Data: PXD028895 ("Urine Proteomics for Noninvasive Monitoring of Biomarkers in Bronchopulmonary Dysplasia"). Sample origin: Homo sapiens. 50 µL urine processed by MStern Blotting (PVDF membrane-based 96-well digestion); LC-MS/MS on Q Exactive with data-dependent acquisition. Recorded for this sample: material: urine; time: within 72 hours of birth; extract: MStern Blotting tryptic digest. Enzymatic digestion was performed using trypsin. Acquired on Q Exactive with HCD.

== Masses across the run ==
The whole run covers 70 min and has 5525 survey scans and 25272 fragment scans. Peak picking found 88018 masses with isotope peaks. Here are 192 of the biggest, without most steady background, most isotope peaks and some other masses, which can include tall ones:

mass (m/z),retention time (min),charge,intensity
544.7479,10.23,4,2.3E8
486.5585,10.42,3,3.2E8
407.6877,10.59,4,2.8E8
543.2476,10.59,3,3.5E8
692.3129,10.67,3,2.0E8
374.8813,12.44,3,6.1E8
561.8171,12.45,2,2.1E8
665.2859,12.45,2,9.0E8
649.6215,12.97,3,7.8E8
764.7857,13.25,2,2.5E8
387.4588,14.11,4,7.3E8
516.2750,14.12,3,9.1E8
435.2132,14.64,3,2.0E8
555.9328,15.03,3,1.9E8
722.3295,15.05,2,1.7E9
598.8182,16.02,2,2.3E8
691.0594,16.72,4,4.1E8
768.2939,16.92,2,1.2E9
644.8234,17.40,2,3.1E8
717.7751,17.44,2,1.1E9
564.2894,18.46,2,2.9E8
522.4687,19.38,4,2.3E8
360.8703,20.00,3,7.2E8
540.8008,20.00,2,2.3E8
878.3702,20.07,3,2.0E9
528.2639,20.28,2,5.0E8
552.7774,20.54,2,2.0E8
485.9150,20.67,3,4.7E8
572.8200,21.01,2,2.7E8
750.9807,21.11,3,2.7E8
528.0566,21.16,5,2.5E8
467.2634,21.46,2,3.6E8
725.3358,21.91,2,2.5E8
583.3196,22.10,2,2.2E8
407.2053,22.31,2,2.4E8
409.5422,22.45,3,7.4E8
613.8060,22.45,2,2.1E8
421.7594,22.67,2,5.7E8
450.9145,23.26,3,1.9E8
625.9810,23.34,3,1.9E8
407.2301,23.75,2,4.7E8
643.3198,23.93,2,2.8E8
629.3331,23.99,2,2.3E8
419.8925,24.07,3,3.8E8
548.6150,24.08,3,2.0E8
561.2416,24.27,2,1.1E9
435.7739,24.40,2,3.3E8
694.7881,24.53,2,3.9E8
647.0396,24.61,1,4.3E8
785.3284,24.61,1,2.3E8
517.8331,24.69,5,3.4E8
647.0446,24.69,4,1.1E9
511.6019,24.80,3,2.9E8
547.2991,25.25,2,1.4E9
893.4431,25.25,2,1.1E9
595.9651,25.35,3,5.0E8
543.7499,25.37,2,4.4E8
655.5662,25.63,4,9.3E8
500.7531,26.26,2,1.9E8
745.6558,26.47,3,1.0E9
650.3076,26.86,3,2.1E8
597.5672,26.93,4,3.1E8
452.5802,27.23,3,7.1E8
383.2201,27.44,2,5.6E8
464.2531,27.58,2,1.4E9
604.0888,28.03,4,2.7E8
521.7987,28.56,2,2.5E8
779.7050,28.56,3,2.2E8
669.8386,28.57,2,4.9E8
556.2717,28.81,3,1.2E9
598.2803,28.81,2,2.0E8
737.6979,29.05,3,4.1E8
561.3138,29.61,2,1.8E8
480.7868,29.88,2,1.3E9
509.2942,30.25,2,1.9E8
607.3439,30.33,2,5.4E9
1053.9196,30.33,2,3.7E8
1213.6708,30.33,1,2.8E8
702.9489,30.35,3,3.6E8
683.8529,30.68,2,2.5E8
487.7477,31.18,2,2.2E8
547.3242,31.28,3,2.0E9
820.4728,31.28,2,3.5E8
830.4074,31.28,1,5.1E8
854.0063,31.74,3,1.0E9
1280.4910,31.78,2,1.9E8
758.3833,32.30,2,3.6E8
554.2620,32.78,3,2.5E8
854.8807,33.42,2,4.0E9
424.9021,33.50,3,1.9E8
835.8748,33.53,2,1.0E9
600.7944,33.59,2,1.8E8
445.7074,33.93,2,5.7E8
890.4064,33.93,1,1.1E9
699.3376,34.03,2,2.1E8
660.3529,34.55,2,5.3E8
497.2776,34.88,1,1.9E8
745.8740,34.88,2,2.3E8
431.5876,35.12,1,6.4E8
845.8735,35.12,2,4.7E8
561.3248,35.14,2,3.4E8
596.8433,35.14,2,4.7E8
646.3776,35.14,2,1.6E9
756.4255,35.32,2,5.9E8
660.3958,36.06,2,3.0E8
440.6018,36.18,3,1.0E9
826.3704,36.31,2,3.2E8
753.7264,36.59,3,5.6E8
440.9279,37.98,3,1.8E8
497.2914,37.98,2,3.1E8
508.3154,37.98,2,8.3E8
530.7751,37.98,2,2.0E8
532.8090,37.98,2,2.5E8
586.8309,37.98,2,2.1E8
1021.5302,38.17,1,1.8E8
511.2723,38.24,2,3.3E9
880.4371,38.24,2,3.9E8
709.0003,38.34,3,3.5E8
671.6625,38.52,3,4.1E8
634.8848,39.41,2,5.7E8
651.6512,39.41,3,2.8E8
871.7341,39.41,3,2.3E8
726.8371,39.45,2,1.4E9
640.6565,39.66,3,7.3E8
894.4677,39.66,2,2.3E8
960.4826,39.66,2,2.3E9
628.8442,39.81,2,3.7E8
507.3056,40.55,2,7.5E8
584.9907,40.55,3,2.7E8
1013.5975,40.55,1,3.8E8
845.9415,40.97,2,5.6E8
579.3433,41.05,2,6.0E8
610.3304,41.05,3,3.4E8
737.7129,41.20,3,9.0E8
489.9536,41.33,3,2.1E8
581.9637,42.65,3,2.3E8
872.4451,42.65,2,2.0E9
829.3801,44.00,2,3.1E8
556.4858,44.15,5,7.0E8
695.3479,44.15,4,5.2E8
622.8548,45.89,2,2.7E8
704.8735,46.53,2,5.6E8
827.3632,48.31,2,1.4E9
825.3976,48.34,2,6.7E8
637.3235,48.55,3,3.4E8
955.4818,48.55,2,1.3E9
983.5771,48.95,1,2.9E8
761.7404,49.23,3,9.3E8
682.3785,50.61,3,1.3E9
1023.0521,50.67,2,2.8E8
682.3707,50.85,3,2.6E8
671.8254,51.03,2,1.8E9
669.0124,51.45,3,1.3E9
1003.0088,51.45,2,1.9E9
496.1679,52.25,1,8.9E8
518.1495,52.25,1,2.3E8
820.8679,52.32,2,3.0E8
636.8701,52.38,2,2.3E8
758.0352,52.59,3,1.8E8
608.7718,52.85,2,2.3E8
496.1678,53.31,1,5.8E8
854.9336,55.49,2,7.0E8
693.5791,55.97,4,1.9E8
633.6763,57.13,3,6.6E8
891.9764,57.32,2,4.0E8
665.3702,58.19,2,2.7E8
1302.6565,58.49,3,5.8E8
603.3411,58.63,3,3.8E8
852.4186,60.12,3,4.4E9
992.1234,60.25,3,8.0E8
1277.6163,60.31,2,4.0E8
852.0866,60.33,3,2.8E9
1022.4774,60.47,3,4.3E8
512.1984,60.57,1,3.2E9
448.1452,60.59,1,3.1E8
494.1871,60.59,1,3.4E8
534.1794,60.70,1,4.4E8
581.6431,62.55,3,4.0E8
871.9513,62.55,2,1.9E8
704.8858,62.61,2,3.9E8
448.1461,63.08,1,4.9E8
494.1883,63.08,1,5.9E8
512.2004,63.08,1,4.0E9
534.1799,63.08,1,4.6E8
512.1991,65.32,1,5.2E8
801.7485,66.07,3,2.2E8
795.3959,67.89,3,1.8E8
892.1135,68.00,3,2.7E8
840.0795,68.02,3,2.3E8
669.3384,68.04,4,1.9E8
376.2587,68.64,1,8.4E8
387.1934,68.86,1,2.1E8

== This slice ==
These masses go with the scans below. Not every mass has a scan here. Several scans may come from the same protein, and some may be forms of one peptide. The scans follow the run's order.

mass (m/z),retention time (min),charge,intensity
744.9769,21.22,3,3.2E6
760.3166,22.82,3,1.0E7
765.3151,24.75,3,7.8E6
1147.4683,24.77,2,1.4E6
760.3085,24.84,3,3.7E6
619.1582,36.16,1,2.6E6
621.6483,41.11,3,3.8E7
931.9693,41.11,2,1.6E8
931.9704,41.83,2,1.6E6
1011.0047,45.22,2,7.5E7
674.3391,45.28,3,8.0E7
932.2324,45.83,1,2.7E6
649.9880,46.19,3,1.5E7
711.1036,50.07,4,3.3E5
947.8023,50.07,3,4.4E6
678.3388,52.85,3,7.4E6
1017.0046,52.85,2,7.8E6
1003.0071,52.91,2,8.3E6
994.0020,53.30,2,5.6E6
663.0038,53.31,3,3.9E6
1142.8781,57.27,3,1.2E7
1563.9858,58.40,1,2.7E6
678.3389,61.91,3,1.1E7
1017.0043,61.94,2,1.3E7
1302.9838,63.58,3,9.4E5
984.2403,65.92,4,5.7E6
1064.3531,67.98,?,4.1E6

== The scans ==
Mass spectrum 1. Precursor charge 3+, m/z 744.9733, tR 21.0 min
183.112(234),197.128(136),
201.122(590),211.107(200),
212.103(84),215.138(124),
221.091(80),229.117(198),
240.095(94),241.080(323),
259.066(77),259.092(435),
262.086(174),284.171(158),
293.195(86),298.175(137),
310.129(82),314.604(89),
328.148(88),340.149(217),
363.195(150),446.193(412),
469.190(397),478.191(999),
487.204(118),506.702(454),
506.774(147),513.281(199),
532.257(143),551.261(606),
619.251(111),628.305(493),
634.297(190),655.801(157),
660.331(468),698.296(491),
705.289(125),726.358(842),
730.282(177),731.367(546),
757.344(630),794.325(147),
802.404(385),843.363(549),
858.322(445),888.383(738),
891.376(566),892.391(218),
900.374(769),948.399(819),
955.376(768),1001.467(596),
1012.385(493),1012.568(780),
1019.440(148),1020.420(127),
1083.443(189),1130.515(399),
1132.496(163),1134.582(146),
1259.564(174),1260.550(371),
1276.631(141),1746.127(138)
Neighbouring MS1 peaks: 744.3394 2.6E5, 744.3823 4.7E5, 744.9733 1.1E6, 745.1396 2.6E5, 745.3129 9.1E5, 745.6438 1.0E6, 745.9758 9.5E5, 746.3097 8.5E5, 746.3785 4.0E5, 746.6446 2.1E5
Peptide matches:
#1 KED[Dehydrated]SC[Carbamidomethyl]QLGYSAGPC[Carbamidomethyl]M[Oxidation]GMTSR (prob. 70%)
#2 KE[Dehydrated]DSC[Carbamidomethyl]QLGYSAGPC[Carbamidomethyl]M[Oxidation]GMTSR (prob. 15%)
#3 KEDS[Dehydrated]C[Carbamidomethyl]QLGYSAGPC[Carbamidomethyl]M[Oxidation]GMTSR (prob. 5%)
Source protein: Protein AMBP (AMBP, P02760)
What each peak is, assuming the first:
363.195 → y3
551.261 → y5
698.296 → y6
858.322 → y7
955.376 → y8
478.191 → y8^2
1012.385 → y9
506.702 → y9^2
1083.443 → y10
730.282 → b6
843.363 → b7
900.374 → b8
634.297 → y6-CH4SO
794.325 → y7-CH4SO
891.376 → y8-CH4SO
446.193 → y8-CH4SO^2
469.190 → y8-H2O^2
948.399 → y9-CH4SO
1019.440 → y10-CH4SO
1260.550 → b12-H2O

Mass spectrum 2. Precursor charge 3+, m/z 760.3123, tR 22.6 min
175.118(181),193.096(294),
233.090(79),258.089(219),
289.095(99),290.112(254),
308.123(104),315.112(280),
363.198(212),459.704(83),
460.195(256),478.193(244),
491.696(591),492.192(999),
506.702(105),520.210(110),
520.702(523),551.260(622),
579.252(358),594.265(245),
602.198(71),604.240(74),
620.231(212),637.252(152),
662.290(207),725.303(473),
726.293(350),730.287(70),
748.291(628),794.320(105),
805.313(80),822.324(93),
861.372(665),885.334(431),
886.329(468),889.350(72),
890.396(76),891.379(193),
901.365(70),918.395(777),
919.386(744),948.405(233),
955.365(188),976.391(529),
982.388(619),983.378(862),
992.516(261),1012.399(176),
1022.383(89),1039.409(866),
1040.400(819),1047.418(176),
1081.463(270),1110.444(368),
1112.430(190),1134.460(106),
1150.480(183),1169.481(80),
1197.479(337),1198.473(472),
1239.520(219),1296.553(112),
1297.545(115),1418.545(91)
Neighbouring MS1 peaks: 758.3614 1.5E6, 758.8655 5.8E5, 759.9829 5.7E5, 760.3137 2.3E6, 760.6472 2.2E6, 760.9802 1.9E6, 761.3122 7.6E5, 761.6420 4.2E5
Peptide matches:
#1 KEDSC[Carbamidomethyl]QLGYSAGPC[Carbamidomethyl]M[Oxidation]GMTS[Formyl]R (prob. 30%)
#2 KEDSC[Carbamidomethyl]QLGYSAGPC[Carbamidomethyl]M[Oxidation]GMT[Formyl]SR (prob. 30%)
#3 another sequence or form (prob. 40%)
Source protein: Protein AMBP (AMBP, P02760), if the peptide is right
What each peak is, assuming the first:
175.118 → y1
579.252 → y5
726.293 → y6
886.329 → y7
983.378 → y8
492.192 → y8^2
1040.400 → y9
520.702 → y9^2
1198.473 → y11
1418.545 → y13
460.195 → b4
620.231 → b5
748.291 → b6
861.372 → b7
918.395 → b8
459.704 → b8^2
1081.463 → b9
1239.520 → b11
1296.553 → b12
662.290 → y6-CH4SO
822.324 → y7-CH4SO
976.391 → y9-CH4SO
1022.383 → y9-H2O
1134.460 → y11-CH4SO
730.287 → b6-H2O
901.365 → b8-NH3
1150.480 → b10-H2O
258.089 → PC[Carbamidomethyl] internal
289.095 → C[Carbamidomethyl]Q internal
290.112 → GYS-H2O internal
308.123 → GYS internal
315.112 → GPC[Carbamidomethyl] internal

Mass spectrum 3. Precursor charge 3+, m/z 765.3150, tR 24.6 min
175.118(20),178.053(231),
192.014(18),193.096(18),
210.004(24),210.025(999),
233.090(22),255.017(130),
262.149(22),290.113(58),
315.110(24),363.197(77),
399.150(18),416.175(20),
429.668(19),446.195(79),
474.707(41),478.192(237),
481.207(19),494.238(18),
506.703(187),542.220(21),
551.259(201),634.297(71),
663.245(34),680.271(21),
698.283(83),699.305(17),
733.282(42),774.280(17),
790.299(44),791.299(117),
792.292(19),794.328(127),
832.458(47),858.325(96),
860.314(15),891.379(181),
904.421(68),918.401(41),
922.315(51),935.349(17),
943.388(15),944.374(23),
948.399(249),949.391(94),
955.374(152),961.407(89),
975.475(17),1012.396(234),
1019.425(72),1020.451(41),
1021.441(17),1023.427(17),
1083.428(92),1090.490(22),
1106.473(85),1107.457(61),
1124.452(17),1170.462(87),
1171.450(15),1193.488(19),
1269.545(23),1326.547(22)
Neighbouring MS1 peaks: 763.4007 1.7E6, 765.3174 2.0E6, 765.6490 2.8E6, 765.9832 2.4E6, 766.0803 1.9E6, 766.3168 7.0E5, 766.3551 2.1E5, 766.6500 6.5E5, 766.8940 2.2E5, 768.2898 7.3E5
Peptide matches:
#1 [Carbamyl]-KEDSC[Carbamidomethyl]QLGYSAGPC[Carbamidomethyl]M[Oxidation]GMTSR (prob. 90%)
Source protein: Protein AMBP (AMBP, P02760)
What each peak is:
175.118 → y1
262.149 → y2
363.197 → y3
494.238 → y4
551.259 → y5
698.283 → y6
858.325 → y7
429.668 → y7^2
955.374 → y8
478.192 → y8^2
1012.396 → y9
506.703 → y9^2
1083.428 → y10
542.220 → y10^2
1170.462 → y11
416.175 → b3
663.245 → b5
791.299 → b6
961.407 → b8
481.207 → b8^2
1124.452 → b9
634.297 → y6-CH4SO
794.328 → y7-CH4SO
891.379 → y8-CH4SO
446.195 → y8-CH4SO^2
948.399 → y9-CH4SO
474.707 → y9-CH4SO^2
1106.473 → y11-CH4SO
1326.547 → y13-CH4SO
399.150 → b3-NH3
774.280 → b6-NH3
943.388 → b8-H2O
944.374 → b8-NH3
1193.488 → b10-H2O
790.299 → b14-NH3^2
290.113 → GMT internal
315.110 → GPC[Carbamidomethyl] internal

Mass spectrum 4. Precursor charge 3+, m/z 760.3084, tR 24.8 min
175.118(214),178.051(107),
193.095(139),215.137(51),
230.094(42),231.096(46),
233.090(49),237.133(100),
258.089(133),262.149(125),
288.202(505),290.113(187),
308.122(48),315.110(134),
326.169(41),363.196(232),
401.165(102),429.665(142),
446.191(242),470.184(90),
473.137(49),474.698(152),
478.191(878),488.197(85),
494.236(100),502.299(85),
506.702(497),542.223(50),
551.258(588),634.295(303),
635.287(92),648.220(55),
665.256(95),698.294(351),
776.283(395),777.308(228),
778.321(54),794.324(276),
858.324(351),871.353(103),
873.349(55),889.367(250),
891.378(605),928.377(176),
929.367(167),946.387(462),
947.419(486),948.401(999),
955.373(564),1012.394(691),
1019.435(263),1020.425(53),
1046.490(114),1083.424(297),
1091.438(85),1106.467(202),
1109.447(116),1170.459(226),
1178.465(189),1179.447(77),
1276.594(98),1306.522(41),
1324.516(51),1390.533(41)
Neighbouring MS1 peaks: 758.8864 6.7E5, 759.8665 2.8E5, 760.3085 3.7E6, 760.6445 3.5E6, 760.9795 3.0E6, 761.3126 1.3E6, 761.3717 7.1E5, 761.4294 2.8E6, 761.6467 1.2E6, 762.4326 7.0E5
Relative to scan 3, this peptide measures about 15.02 Da lighter. Recurring here: that scan's y7^2, y8, y8^2, y9, y9^2, y10, y10^2 and y11. Moved by the same mass: scan 3's b3 to 401.165, b5 to 648.220, b6 to 776.283, b8 to 946.387, b9 to 1109.447.
Peptide matches:
#1 [Formyl]-KEDSC[Carbamidomethyl]QLGYSAGPC[Carbamidomethyl]M[Oxidation]GMTSR (prob. 90%)
Source protein: Protein AMBP (AMBP, P02760)
What each peak is:
175.118 → y1
262.149 → y2
363.196 → y3
494.236 → y4
551.258 → y5
698.294 → y6
858.324 → y7
429.665 → y7^2
955.373 → y8
478.191 → y8^2
1012.394 → y9
506.702 → y9^2
1083.424 → y10
542.223 → y10^2
1170.459 → y11
1390.533 → y13
401.165 → b3
488.197 → b4
648.220 → b5
776.283 → b6
889.367 → b7
946.387 → b8
1109.447 → b9
634.295 → y6-CH4SO
794.324 → y7-CH4SO
891.378 → y8-CH4SO
446.191 → y8-CH4SO^2
948.401 → y9-CH4SO
474.698 → y9-CH4SO^2
1019.435 → y10-CH4SO
1106.467 → y11-CH4SO
470.184 → b4-H2O
871.353 → b7-H2O
928.377 → b8-H2O
929.367 → b8-NH3
1091.438 → b9-H2O
1178.465 → b10-H2O
1179.447 → b10-NH3
1306.522 → b12-H2O
230.094 → PC[Carbamidomethyl]-CO internal
258.089 → PC[Carbamidomethyl] internal
290.113 → GMT internal
308.122 → GYS internal
315.110 → GPC[Carbamidomethyl] internal

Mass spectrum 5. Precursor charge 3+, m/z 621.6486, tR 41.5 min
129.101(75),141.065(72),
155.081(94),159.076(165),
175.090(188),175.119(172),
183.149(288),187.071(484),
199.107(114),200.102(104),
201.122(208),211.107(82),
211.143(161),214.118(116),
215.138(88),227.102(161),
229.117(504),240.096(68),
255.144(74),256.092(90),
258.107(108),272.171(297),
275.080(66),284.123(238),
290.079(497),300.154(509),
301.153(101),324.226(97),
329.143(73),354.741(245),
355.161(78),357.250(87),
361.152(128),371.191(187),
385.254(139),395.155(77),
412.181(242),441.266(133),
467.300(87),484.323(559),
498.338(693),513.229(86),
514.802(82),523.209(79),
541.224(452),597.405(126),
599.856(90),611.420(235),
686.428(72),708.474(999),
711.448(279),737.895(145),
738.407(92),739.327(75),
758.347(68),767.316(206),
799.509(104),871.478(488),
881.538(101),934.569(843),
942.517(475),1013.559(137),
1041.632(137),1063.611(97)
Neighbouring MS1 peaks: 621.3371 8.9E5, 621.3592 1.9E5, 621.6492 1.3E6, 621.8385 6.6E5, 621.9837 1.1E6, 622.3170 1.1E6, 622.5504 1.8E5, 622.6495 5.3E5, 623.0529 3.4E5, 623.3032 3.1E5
Peptide matches:
#1 GECVPGEQEPEPILIPR (prob. 99%)
Source protein: Protein AMBP (AMBP, P02760)
What each peak is:
175.119 → y1
272.171 → y2
385.254 → y3
498.338 → y4
611.420 → y5
708.474 → y6
354.741 → y6^2
934.569 → y8
1063.611 → y9
737.895 → y13^2
187.071 → b2
290.079 → b3
255.144 → y2-NH3
159.076 → a2
284.123 → PGE internal
324.226 → PIL internal
355.161 → QEP internal
412.181 → PGEQ internal
541.224 → PGEQE internal

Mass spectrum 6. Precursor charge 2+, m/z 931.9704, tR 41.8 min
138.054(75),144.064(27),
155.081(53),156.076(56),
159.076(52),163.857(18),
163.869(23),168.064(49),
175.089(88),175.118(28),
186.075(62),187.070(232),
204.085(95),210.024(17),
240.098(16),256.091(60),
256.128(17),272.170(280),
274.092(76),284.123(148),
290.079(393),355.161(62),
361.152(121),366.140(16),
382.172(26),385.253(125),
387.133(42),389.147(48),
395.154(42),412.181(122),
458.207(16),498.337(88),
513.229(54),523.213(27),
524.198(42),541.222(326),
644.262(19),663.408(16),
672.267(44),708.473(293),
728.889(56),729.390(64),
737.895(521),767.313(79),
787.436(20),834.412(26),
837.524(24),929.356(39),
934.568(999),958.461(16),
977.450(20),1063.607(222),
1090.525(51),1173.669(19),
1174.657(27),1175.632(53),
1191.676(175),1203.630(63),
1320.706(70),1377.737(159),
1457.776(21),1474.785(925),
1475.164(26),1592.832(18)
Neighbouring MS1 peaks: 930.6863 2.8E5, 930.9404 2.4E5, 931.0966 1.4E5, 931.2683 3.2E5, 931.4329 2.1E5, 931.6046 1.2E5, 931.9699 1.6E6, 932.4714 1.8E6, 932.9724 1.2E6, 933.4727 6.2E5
The same neutral mass as scan 5, in a different charge state and at about the same time. The peaks in common include that scan's y1, y2, y3, y4, y6, y8, y9 and y13^2.
Peptide matches:
#1 GECVPGEQEPEPILIPR (prob. 99%)
Source protein: Protein AMBP (AMBP, P02760)
What each peak is:
175.118 → y1
272.170 → y2
385.253 → y3
498.337 → y4
708.473 → y6
837.524 → y7
934.568 → y8
1063.607 → y9
1191.676 → y10
1320.706 → y11
1377.737 → y12
1474.785 → y13
737.895 → y13^2
787.436 → y14^2
187.070 → b2
290.079 → b3
389.147 → b4
672.267 → b7
929.356 → b9
1173.669 → y10-H2O
728.889 → y13-H2O^2
729.390 → y13-NH3^2
159.076 → a2
361.152 → a4
155.081 → PG internal
284.123 → PGE internal
355.161 → QEP internal
412.181 → PGEQ internal
541.222 → PGEQE internal
663.408 → PEPILI internal

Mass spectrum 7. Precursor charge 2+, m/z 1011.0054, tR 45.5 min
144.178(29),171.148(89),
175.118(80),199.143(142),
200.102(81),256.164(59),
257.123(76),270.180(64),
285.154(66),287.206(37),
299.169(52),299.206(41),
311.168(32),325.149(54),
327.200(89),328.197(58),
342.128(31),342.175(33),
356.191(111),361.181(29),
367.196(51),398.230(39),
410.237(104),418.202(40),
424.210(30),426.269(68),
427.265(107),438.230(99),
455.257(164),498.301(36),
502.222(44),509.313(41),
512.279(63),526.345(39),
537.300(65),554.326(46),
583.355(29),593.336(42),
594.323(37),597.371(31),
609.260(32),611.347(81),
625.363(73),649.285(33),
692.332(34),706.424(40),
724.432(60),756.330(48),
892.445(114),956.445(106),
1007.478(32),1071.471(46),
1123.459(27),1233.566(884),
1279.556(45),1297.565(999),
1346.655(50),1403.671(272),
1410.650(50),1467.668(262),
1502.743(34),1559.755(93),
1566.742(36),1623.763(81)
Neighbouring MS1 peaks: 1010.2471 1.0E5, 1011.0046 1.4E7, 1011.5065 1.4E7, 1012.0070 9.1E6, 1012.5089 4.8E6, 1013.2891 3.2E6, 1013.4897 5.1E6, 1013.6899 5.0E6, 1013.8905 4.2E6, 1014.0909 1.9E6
Peptide matches:
#1 VVAQGVGIPEDSIFTM[Oxidation]ADR (prob. 99%)
Source protein: Protein AMBP (AMBP, P02760)
What each peak is:
175.118 → y1
361.181 → y3
609.260 → y5
756.330 → y6
956.445 → y8
1071.471 → y9
1297.565 → y11
649.285 → y11^2
1410.650 → y12
1467.668 → y13
1566.742 → y14
1623.763 → y15
199.143 → b2
270.180 → b3
455.257 → b5
554.326 → b6
611.347 → b7
724.432 → b8
692.332 → y6-CH4SO
892.445 → y8-CH4SO
1007.478 → y9-CH4SO
1233.566 → y11-CH4SO
1279.556 → y11-H2O
1346.655 → y12-CH4SO
1403.671 → y13-CH4SO
1502.743 → y14-CH4SO
1559.755 → y15-CH4SO
438.230 → b5-NH3
537.300 → b6-NH3
593.336 → b7-H2O
594.323 → b7-NH3
706.424 → b8-H2O
171.148 → a2
427.265 → a5
583.355 → a7
200.102 → AQ internal
257.123 → AQG internal
285.154 → QGV internal
299.169 → VAQ internal
327.200 → GVGI internal
342.128 → PED internal
342.175 → QGVG internal
356.191 → VAQG internal

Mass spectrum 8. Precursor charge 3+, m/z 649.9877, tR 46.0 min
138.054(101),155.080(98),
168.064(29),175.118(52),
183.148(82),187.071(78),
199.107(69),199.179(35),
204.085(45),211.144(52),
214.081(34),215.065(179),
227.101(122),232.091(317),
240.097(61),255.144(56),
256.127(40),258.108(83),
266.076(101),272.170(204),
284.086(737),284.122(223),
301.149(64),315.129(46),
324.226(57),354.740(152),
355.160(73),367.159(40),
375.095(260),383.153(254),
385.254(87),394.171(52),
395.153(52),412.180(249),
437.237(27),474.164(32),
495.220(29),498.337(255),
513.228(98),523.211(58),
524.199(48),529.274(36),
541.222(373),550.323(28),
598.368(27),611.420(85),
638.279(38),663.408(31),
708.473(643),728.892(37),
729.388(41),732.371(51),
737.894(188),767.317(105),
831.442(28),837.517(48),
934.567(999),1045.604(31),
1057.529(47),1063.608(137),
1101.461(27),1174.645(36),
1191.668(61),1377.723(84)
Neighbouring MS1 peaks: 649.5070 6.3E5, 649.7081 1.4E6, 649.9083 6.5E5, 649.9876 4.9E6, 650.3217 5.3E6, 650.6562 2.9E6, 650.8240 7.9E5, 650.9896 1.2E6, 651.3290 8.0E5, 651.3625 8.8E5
Relative to scan 6, this peptide measures about 85.02 Da heavier. Shared peaks include that scan's y4, y6, y7, y8, y9, y10, y12 and y13^2. Shifted by that mass: scan 6's b3 to 375.095, b4 to 474.164.
Peptide matches:
#1 [Formyl]-GEC[Carbamidomethyl]VPGEQEPEPILIPR (prob. 80%)
#2 another sequence or form (prob. 20%)
Source protein: Protein AMBP (AMBP, P02760), if the peptide is right
What each peak is:
175.118 → y1
272.170 → y2
385.254 → y3
498.337 → y4
611.420 → y5
708.473 → y6
354.740 → y6^2
837.517 → y7
934.567 → y8
1063.608 → y9
1191.668 → y10
1377.723 → y12
737.894 → y13^2
215.065 → b2
375.095 → b3
474.164 → b4
255.144 → y2-NH3
1045.604 → y9-H2O
1174.645 → y10-NH3
728.892 → y13-H2O^2
729.388 → y13-NH3^2
187.071 → a2
155.080 → PG internal
183.148 → PI-CO internal
199.107 → EP-CO internal
211.144 → PI internal
227.101 → EP internal
240.097 → EQ-H2O internal
258.108 → EQ internal
284.122 → PGE internal
315.129 → GEQ internal
324.226 → PIL internal
355.160 → QEP internal
412.180 → PGEQ internal
437.237 → PEPI internal
541.222 → PGEQE internal
550.323 → PEPIL internal
663.408 → PEPILI internal

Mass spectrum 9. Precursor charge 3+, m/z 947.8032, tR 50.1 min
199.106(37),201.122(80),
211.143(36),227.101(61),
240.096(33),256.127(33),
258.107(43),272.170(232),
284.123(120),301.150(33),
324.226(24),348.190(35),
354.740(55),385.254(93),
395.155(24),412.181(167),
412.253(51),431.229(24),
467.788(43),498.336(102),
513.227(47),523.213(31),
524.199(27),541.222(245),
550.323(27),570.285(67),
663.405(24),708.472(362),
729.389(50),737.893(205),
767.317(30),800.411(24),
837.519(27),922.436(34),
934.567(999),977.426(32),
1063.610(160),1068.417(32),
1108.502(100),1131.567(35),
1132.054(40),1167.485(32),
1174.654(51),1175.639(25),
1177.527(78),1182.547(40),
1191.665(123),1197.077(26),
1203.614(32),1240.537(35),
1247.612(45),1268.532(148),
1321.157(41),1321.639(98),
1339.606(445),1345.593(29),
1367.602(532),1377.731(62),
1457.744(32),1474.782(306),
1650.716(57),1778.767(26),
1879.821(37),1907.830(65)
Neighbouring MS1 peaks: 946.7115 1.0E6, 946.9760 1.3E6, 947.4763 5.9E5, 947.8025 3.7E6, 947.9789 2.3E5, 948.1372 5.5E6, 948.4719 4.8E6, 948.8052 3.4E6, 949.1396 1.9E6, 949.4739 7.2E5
Compared with scan 6, the neutral mass is about 978.46 Da heavier. Shared peaks include scan 6's y6, y7, y8, y9, y10, y12, y13 and y13^2. Moved by the same mass: that scan's b3 to 1268.532 (b11 here), b4 to 1367.602 (b12 here), b7 to 1650.716 (b15 here), b9 to 1907.830 (b17 here).
Peptide matches:
#1 SIFTMADRGEC[Carbamidomethyl]VPGEQEPEPILIPR (prob. 99%)
Source protein: Protein AMBP (AMBP, P02760)
What each peak is:
272.170 → y2
385.254 → y3
498.336 → y4
708.472 → y6
354.740 → y6^2
837.519 → y7
934.567 → y8
467.788 → y8^2
1063.610 → y9
1191.665 → y10
1377.731 → y12
1474.782 → y13
737.893 → y13^2
1131.567 → y20^2
1197.077 → y21^2
201.122 → b2
348.190 → b3
922.436 → b8
1108.502 → b10
1268.532 → b11
1367.602 → b12
1650.716 → b15
1778.767 → b16
1907.830 → b17
1457.744 → y13-NH3
431.229 → b4-H2O
1240.537 → a11
1339.606 → a12
1879.821 → a17
199.106 → EP-CO internal
211.143 → PI internal
227.101 → EP internal
240.096 → EQ-H2O internal
258.107 → EQ internal
284.123 → PGE internal
324.226 → PIL internal
412.181 → PGEQ internal
541.222 → PGEQE internal
550.323 → PEPIL internal
663.405 → PEPILI internal

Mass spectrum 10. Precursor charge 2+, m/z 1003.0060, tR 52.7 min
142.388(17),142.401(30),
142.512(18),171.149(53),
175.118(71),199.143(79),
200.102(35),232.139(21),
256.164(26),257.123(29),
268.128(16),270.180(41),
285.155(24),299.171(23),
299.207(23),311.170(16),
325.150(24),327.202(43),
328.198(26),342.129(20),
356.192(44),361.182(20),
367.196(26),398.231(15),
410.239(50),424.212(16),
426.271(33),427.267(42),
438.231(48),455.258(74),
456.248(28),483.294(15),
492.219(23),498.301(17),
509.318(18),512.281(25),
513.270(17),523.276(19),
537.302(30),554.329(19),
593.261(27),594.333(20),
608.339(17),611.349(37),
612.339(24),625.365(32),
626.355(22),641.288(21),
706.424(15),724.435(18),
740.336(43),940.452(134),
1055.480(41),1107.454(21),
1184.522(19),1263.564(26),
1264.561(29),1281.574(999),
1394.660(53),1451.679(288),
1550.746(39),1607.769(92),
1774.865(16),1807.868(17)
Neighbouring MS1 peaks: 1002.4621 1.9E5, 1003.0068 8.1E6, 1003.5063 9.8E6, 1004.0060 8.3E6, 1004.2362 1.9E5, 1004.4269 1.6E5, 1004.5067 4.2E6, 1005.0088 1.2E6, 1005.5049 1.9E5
Compared with scan 7, this peptide measures about 16.00 Da lighter. The peaks in common include that scan's b2, b3, b5, b6, b7, b8, y1 and y3. Moved by the same mass, divided by the ion's charge: that scan's y6 to 740.336, y8 to 940.452, y9 to 1055.480, y11 to 1281.574, y11^2 to 641.288.
Peptide matches:
#1 VVAQGVGIPEDSIFTMADR (prob. 99%)
Source protein: Protein AMBP (AMBP, P02760)
What each peak is:
175.118 → y1
361.182 → y3
492.219 → y4
740.336 → y6
940.452 → y8
1055.480 → y9
1184.522 → y10
1281.574 → y11
641.288 → y11^2
1394.660 → y12
1451.679 → y13
1550.746 → y14
1607.769 → y15
199.143 → b2
270.180 → b3
455.258 → b5
554.329 → b6
611.349 → b7
724.435 → b8
1263.564 → y11-H2O
438.231 → b5-NH3
537.302 → b6-NH3
706.424 → b8-H2O
171.149 → a2
427.267 → a5
200.102 → AQ internal
257.123 → AQG internal
285.155 → QGV internal
299.171 → VAQ internal
327.202 → GVGI internal
342.129 → PED internal
356.192 → VAQG internal
1264.561 → y11-H2O+i

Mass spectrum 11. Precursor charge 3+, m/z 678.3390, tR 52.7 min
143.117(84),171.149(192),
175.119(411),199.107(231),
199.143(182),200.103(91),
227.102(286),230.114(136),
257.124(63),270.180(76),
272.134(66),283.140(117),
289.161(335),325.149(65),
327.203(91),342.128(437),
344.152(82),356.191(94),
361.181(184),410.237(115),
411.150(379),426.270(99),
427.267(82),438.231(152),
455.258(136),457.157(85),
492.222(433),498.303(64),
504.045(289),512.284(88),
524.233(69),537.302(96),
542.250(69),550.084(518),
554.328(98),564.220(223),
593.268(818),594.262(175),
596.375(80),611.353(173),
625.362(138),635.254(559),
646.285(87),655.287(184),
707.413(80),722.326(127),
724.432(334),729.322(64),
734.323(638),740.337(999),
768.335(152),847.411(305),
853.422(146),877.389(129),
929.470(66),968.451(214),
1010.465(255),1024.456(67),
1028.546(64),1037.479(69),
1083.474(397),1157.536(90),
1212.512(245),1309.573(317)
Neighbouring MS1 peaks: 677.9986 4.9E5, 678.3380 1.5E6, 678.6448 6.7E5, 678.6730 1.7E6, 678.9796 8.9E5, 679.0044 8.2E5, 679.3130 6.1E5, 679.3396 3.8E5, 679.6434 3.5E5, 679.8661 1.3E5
Compared with scan 10, the neutral mass is about 28.00 Da heavier. Shared peaks include scan 10's b5, b6, b7, b8, y1, y3, y4 and y6. Shifted by that mass, divided by the ion's charge: that scan's y8 to 968.451, y9 to 1083.474, y10 to 1212.512, y11 to 1309.573, y11^2 to 655.287.
Peptide matches:
#1 VVAQGVGIPEDS[Formyl]IFTMADR (prob. 90%)
Source protein: Protein AMBP (AMBP, P02760)
What each peak is:
175.119 → y1
361.181 → y3
492.222 → y4
593.268 → y5
740.337 → y6
853.422 → y7
968.451 → y8
1083.474 → y9
1212.512 → y10
1309.573 → y11
655.287 → y11^2
199.143 → b2
270.180 → b3
455.258 → b5
554.328 → b6
611.353 → b7
724.432 → b8
272.134 → y2-H2O
344.152 → y3-NH3
722.326 → y6-H2O
646.285 → y11-H2O^2
438.231 → b5-NH3
537.302 → b6-NH3
707.413 → b8-NH3
171.149 → a2
427.267 → a5
199.107 → PE-CO internal
200.103 → AQ internal
227.102 → PE internal
257.124 → AQG internal
327.203 → GVGI internal
342.128 → PED internal
356.191 → VAQG internal
457.157 → PEDS[Formyl] internal

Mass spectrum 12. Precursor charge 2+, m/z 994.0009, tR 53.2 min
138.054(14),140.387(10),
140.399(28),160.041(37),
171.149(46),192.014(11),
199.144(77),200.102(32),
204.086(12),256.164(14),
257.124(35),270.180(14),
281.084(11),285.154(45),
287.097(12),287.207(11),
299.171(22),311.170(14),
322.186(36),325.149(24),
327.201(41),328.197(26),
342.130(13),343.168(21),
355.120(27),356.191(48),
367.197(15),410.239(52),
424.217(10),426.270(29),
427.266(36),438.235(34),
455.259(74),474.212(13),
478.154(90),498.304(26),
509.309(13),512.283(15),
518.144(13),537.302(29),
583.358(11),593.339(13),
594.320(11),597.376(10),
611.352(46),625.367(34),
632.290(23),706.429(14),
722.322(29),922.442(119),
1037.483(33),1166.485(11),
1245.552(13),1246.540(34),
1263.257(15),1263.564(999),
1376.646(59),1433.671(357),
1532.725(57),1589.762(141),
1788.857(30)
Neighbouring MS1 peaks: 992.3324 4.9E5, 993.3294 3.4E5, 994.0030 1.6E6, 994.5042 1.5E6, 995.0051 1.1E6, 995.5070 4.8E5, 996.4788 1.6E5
Compared with scan 10, this peptide measures about 18.01 Da lighter. Recurring here: that scan's b2, b3, b5 and b7. Moved by the same mass: scan 10's y3 to 343.168, y4 to 474.212, y6 to 722.322, y8 to 922.442, y9 to 1037.483.
Peptide matches:
#1 VVAQGVGIPEDSIFTMAD[Dehydrated]R (prob. 85%)
#2 another sequence or form (prob. 15%)
Source protein: Protein AMBP (AMBP, P02760)
What each peak is:
343.168 → y3
474.212 → y4
722.322 → y6
922.442 → y8
1037.483 → y9
1263.564 → y11
632.290 → y11^2
1376.646 → y12
1433.671 → y13
1532.725 → y14
1589.762 → y15
1788.857 → y17
199.144 → b2
270.180 → b3
455.259 → b5
611.352 → b7
1245.552 → y11-H2O
1246.540 → y11-NH3
438.235 → b5-NH3
537.302 → b6-NH3
593.339 → b7-H2O
594.320 → b7-NH3
706.429 → b8-H2O
171.149 → a2
427.266 → a5
583.358 → a7
200.102 → AQ internal
257.124 → AQG internal
285.154 → QGV internal
299.171 → VAQ internal
327.201 → GVGI internal
342.130 → PED internal
356.191 → VAQG internal

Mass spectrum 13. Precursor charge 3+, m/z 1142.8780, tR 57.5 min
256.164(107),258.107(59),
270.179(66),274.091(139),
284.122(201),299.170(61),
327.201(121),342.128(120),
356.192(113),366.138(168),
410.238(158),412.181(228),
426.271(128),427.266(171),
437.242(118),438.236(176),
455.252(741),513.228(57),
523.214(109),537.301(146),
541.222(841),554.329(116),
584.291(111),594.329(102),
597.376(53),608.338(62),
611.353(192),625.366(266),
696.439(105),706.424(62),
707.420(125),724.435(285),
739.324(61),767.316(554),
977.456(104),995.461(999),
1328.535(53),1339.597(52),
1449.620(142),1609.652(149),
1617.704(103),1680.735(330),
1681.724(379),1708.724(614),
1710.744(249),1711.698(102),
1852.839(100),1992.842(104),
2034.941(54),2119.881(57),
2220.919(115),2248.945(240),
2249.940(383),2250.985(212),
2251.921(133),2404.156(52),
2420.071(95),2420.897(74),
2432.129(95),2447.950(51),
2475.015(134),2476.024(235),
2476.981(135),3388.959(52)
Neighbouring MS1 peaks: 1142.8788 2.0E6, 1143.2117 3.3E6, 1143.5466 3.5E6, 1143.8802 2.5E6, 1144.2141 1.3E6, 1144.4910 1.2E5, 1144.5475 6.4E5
Relative to scan 10, this peptide measures about 1421.61 Da heavier. Recurring here: that scan's b3, b6, b7 and b8.
Peptide matches:
#1 VVAQGVGIPEDSIFTMADRGEC[Carbamidomethyl]VPGEQEPEPI (prob. 60%)
#2 another sequence or form (prob. 40%)
Source protein: Protein AMBP (AMBP, P02760), if the peptide is right
What each peak is:
455.252 → y4
584.291 → y5
995.461 → y9
270.179 → b3
554.329 → b6
611.353 → b7
724.435 → b8
2432.129 → b23
437.242 → y4-H2O
977.456 → y9-H2O
438.236 → b5-NH3
537.301 → b6-NH3
594.329 → b7-NH3
706.424 → b8-H2O
707.420 → b8-NH3
696.439 → a8
2404.156 → a23
284.122 → PGE internal
299.170 → VAQ internal
327.201 → GVGI internal
342.128 → PED internal
356.192 → VAQG internal
412.181 → PGEQ internal
541.222 → PGEQE internal

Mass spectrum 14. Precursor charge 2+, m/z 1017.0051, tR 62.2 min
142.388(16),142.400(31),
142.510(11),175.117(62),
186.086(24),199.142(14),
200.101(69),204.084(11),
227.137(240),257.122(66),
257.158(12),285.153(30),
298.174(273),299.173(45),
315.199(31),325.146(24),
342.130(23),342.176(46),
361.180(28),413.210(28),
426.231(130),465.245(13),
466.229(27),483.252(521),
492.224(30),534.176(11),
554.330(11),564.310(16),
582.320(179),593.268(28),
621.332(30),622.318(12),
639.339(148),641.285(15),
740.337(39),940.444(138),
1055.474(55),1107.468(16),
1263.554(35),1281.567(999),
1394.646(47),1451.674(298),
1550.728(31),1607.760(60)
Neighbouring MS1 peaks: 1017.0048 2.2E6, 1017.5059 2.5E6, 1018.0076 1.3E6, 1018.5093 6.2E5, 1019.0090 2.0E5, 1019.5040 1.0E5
The same neutral mass as scan 11, at another charge, but 10 min later. A modification may sit on another residue here, which would move the fragments between the two sites. The peaks in common include that scan's y1, y3, y4, y5 and y6.
Peptide matches:
#1 [Formyl]-VVAQGVGIPEDSIFTMADR (prob. 85%)
#2 another sequence or form (prob. 15%)
Source protein: Protein AMBP (AMBP, P02760)
What each peak is:
175.117 → y1
361.180 → y3
492.224 → y4
593.268 → y5
740.337 → y6
940.444 → y8
1055.474 → y9
1281.567 → y11
641.285 → y11^2
1394.646 → y12
1451.674 → y13
1550.728 → y14
1607.760 → y15
227.137 → b2
298.174 → b3
426.231 → b4
483.252 → b5
582.320 → b6
639.339 → b7
1263.554 → y11-H2O
465.245 → b5-H2O
466.229 → b5-NH3
564.310 → b6-H2O
621.332 → b7-H2O
622.318 → b7-NH3
199.142 → a2
186.086 → QG internal
200.101 → AQ internal
257.122 → AQG internal
285.153 → QGV internal
342.176 → QGVG internal

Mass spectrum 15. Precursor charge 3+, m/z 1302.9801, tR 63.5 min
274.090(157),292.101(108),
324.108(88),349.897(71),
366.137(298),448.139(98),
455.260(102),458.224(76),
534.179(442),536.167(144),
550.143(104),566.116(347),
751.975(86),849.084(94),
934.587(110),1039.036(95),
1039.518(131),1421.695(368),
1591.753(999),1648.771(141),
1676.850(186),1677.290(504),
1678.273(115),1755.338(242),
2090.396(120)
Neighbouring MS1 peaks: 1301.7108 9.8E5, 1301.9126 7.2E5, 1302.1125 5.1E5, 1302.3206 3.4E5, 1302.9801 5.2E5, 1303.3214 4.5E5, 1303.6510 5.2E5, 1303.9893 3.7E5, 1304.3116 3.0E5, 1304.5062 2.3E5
Peptide matches:
#1 VVAQGVGIPEDSIFTMADRGEC[Carbamidomethyl]VPGEQ[Deamidated]EPEPILIPR (prob. 50%)
#2 another sequence or form (prob. 50%)
Source protein: Protein AMBP (AMBP, P02760), if the peptide is right
What each peak is:
934.587 → y8
1039.036 → y18^2
1421.695 → y25^2
1677.290 → y30^2
1755.338 → y32^2
455.260 → b5
1648.771 → b31^2

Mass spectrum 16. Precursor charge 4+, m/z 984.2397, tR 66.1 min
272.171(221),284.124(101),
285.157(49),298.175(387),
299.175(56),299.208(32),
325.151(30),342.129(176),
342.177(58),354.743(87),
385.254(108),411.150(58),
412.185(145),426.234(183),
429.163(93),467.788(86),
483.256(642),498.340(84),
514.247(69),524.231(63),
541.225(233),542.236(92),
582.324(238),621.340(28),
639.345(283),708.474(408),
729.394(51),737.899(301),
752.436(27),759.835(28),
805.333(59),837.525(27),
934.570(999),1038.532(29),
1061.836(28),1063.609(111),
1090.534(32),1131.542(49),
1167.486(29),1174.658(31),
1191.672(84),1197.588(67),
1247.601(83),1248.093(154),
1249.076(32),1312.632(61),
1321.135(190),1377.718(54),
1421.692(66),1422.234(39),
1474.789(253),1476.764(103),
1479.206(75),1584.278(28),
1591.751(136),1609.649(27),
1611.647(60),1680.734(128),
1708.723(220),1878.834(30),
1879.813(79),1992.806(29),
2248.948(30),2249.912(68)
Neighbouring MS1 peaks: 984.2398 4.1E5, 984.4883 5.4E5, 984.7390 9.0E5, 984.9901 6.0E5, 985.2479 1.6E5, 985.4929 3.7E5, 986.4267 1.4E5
Against scan 14, this peptide measures about 1900.93 Da heavier. Shared peaks include that scan's b3, b4, b5, b6 and b7. Shifted by that mass, divided by the ion's charge: scan 14's y11^2 to 1591.751 (y28^2 here).
Peptide matches:
#1 [Formyl]-VVAQGVGIPEDSIFTMADRGEC[Carbamidomethyl]VPGEQEPEPILIPR (prob. 90%)
Source protein: Protein AMBP (AMBP, P02760)
What each peak is:
272.171 → y2
385.254 → y3
498.340 → y4
708.474 → y6
354.743 → y6^2
837.525 → y7
934.570 → y8
467.788 → y8^2
1063.609 → y9
1191.672 → y10
1377.718 → y12
1474.789 → y13
737.899 → y13^2
1038.532 → y18^2
1247.601 → y22^2
1321.135 → y23^2
1591.751 → y28^2
298.175 → b3
426.234 → b4
483.256 → b5
582.324 → b6
639.345 → b7
752.436 → b8
1174.658 → y10-NH3
729.394 → y13-NH3^2
1312.632 → y23-NH3^2
621.340 → b7-H2O
284.124 → PGE internal
285.157 → QGV internal
342.129 → PED internal
342.177 → QGVG internal
412.185 → PGEQ internal
429.163 → PEDS internal
541.225 → PGEQE internal
1248.093 → y22^2+i

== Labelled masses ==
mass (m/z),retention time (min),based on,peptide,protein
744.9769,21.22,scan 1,KED[Dehydrated]SC[Carbamidomethyl]QLGYSAGPC[Carbamidomethyl]M[Oxidation]GMTSR (site uncertain),AMBP
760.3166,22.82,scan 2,KEDSC[Carbamidomethyl]QLGYSAGPC[Carbamidomethyl]M[Oxidation]GMTS[Formyl]R (only a guess),"AMBP, if the peptide is right"
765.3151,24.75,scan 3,[Carbamyl]-KEDSC[Carbamidomethyl]QLGYSAGPC[Carbamidomethyl]M[Oxidation]GMTSR,AMBP
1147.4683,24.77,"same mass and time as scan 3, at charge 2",[Carbamyl]-KEDSC[Carbamidomethyl]QLGYSAGPC[Carbamidomethyl]M[Oxidation]GMTSR,AMBP
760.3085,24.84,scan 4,[Formyl]-KEDSC[Carbamidomethyl]QLGYSAGPC[Carbamidomethyl]M[Oxidation]GMTSR,AMBP
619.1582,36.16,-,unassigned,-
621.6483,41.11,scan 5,GECVPGEQEPEPILIPR,AMBP
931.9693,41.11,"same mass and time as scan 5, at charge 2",GECVPGEQEPEPILIPR,AMBP
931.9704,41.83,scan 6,GECVPGEQEPEPILIPR,AMBP
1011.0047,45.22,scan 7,VVAQGVGIPEDSIFTM[Oxidation]ADR,AMBP
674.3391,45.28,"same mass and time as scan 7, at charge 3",VVAQGVGIPEDSIFTM[Oxidation]ADR,AMBP
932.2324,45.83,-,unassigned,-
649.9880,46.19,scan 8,[Formyl]-GEC[Carbamidomethyl]VPGEQEPEPILIPR (uncertain),"AMBP, if the peptide is right"
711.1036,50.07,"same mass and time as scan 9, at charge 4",SIFTMADRGEC[Carbamidomethyl]VPGEQEPEPILIPR,AMBP
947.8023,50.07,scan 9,SIFTMADRGEC[Carbamidomethyl]VPGEQEPEPILIPR,AMBP
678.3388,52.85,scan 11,VVAQGVGIPEDS[Formyl]IFTMADR,AMBP
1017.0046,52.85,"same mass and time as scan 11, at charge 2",VVAQGVGIPEDS[Formyl]IFTMADR,AMBP
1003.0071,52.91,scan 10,VVAQGVGIPEDSIFTMADR,AMBP
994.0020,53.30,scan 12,VVAQGVGIPEDSIFTMAD[Dehydrated]R,AMBP
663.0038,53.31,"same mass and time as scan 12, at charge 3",VVAQGVGIPEDSIFTMAD[Dehydrated]R,AMBP
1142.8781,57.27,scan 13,VVAQGVGIPEDSIFTMADRGEC[Carbamidomethyl]VPGEQEPEPI (uncertain),"AMBP, if the peptide is right"
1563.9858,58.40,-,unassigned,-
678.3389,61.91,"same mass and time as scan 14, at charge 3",[Formyl]-VVAQGVGIPEDSIFTMADR,AMBP
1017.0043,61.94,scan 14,[Formyl]-VVAQGVGIPEDSIFTMADR,AMBP
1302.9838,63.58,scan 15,VVAQGVGIPEDSIFTMADRGEC[Carbamidomethyl]VPGEQ[Deamidated]EPEPILIPR (only a guess),"AMBP, if the peptide is right"
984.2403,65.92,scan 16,[Formyl]-VVAQGVGIPEDSIFTMADRGEC[Carbamidomethyl]VPGEQEPEPILIPR,AMBP
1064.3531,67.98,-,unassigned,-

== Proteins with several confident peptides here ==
- Scans 1, 3, 4, 5, 6, 7, 9, 10, 11, 12, 14 and 16: 5 peptides of Protein AMBP (AMBP, P02760). These scans cover residues 167-202 and 227-246 of its 352 residues. Scans 2, 8, 13 and 15 may belong here too.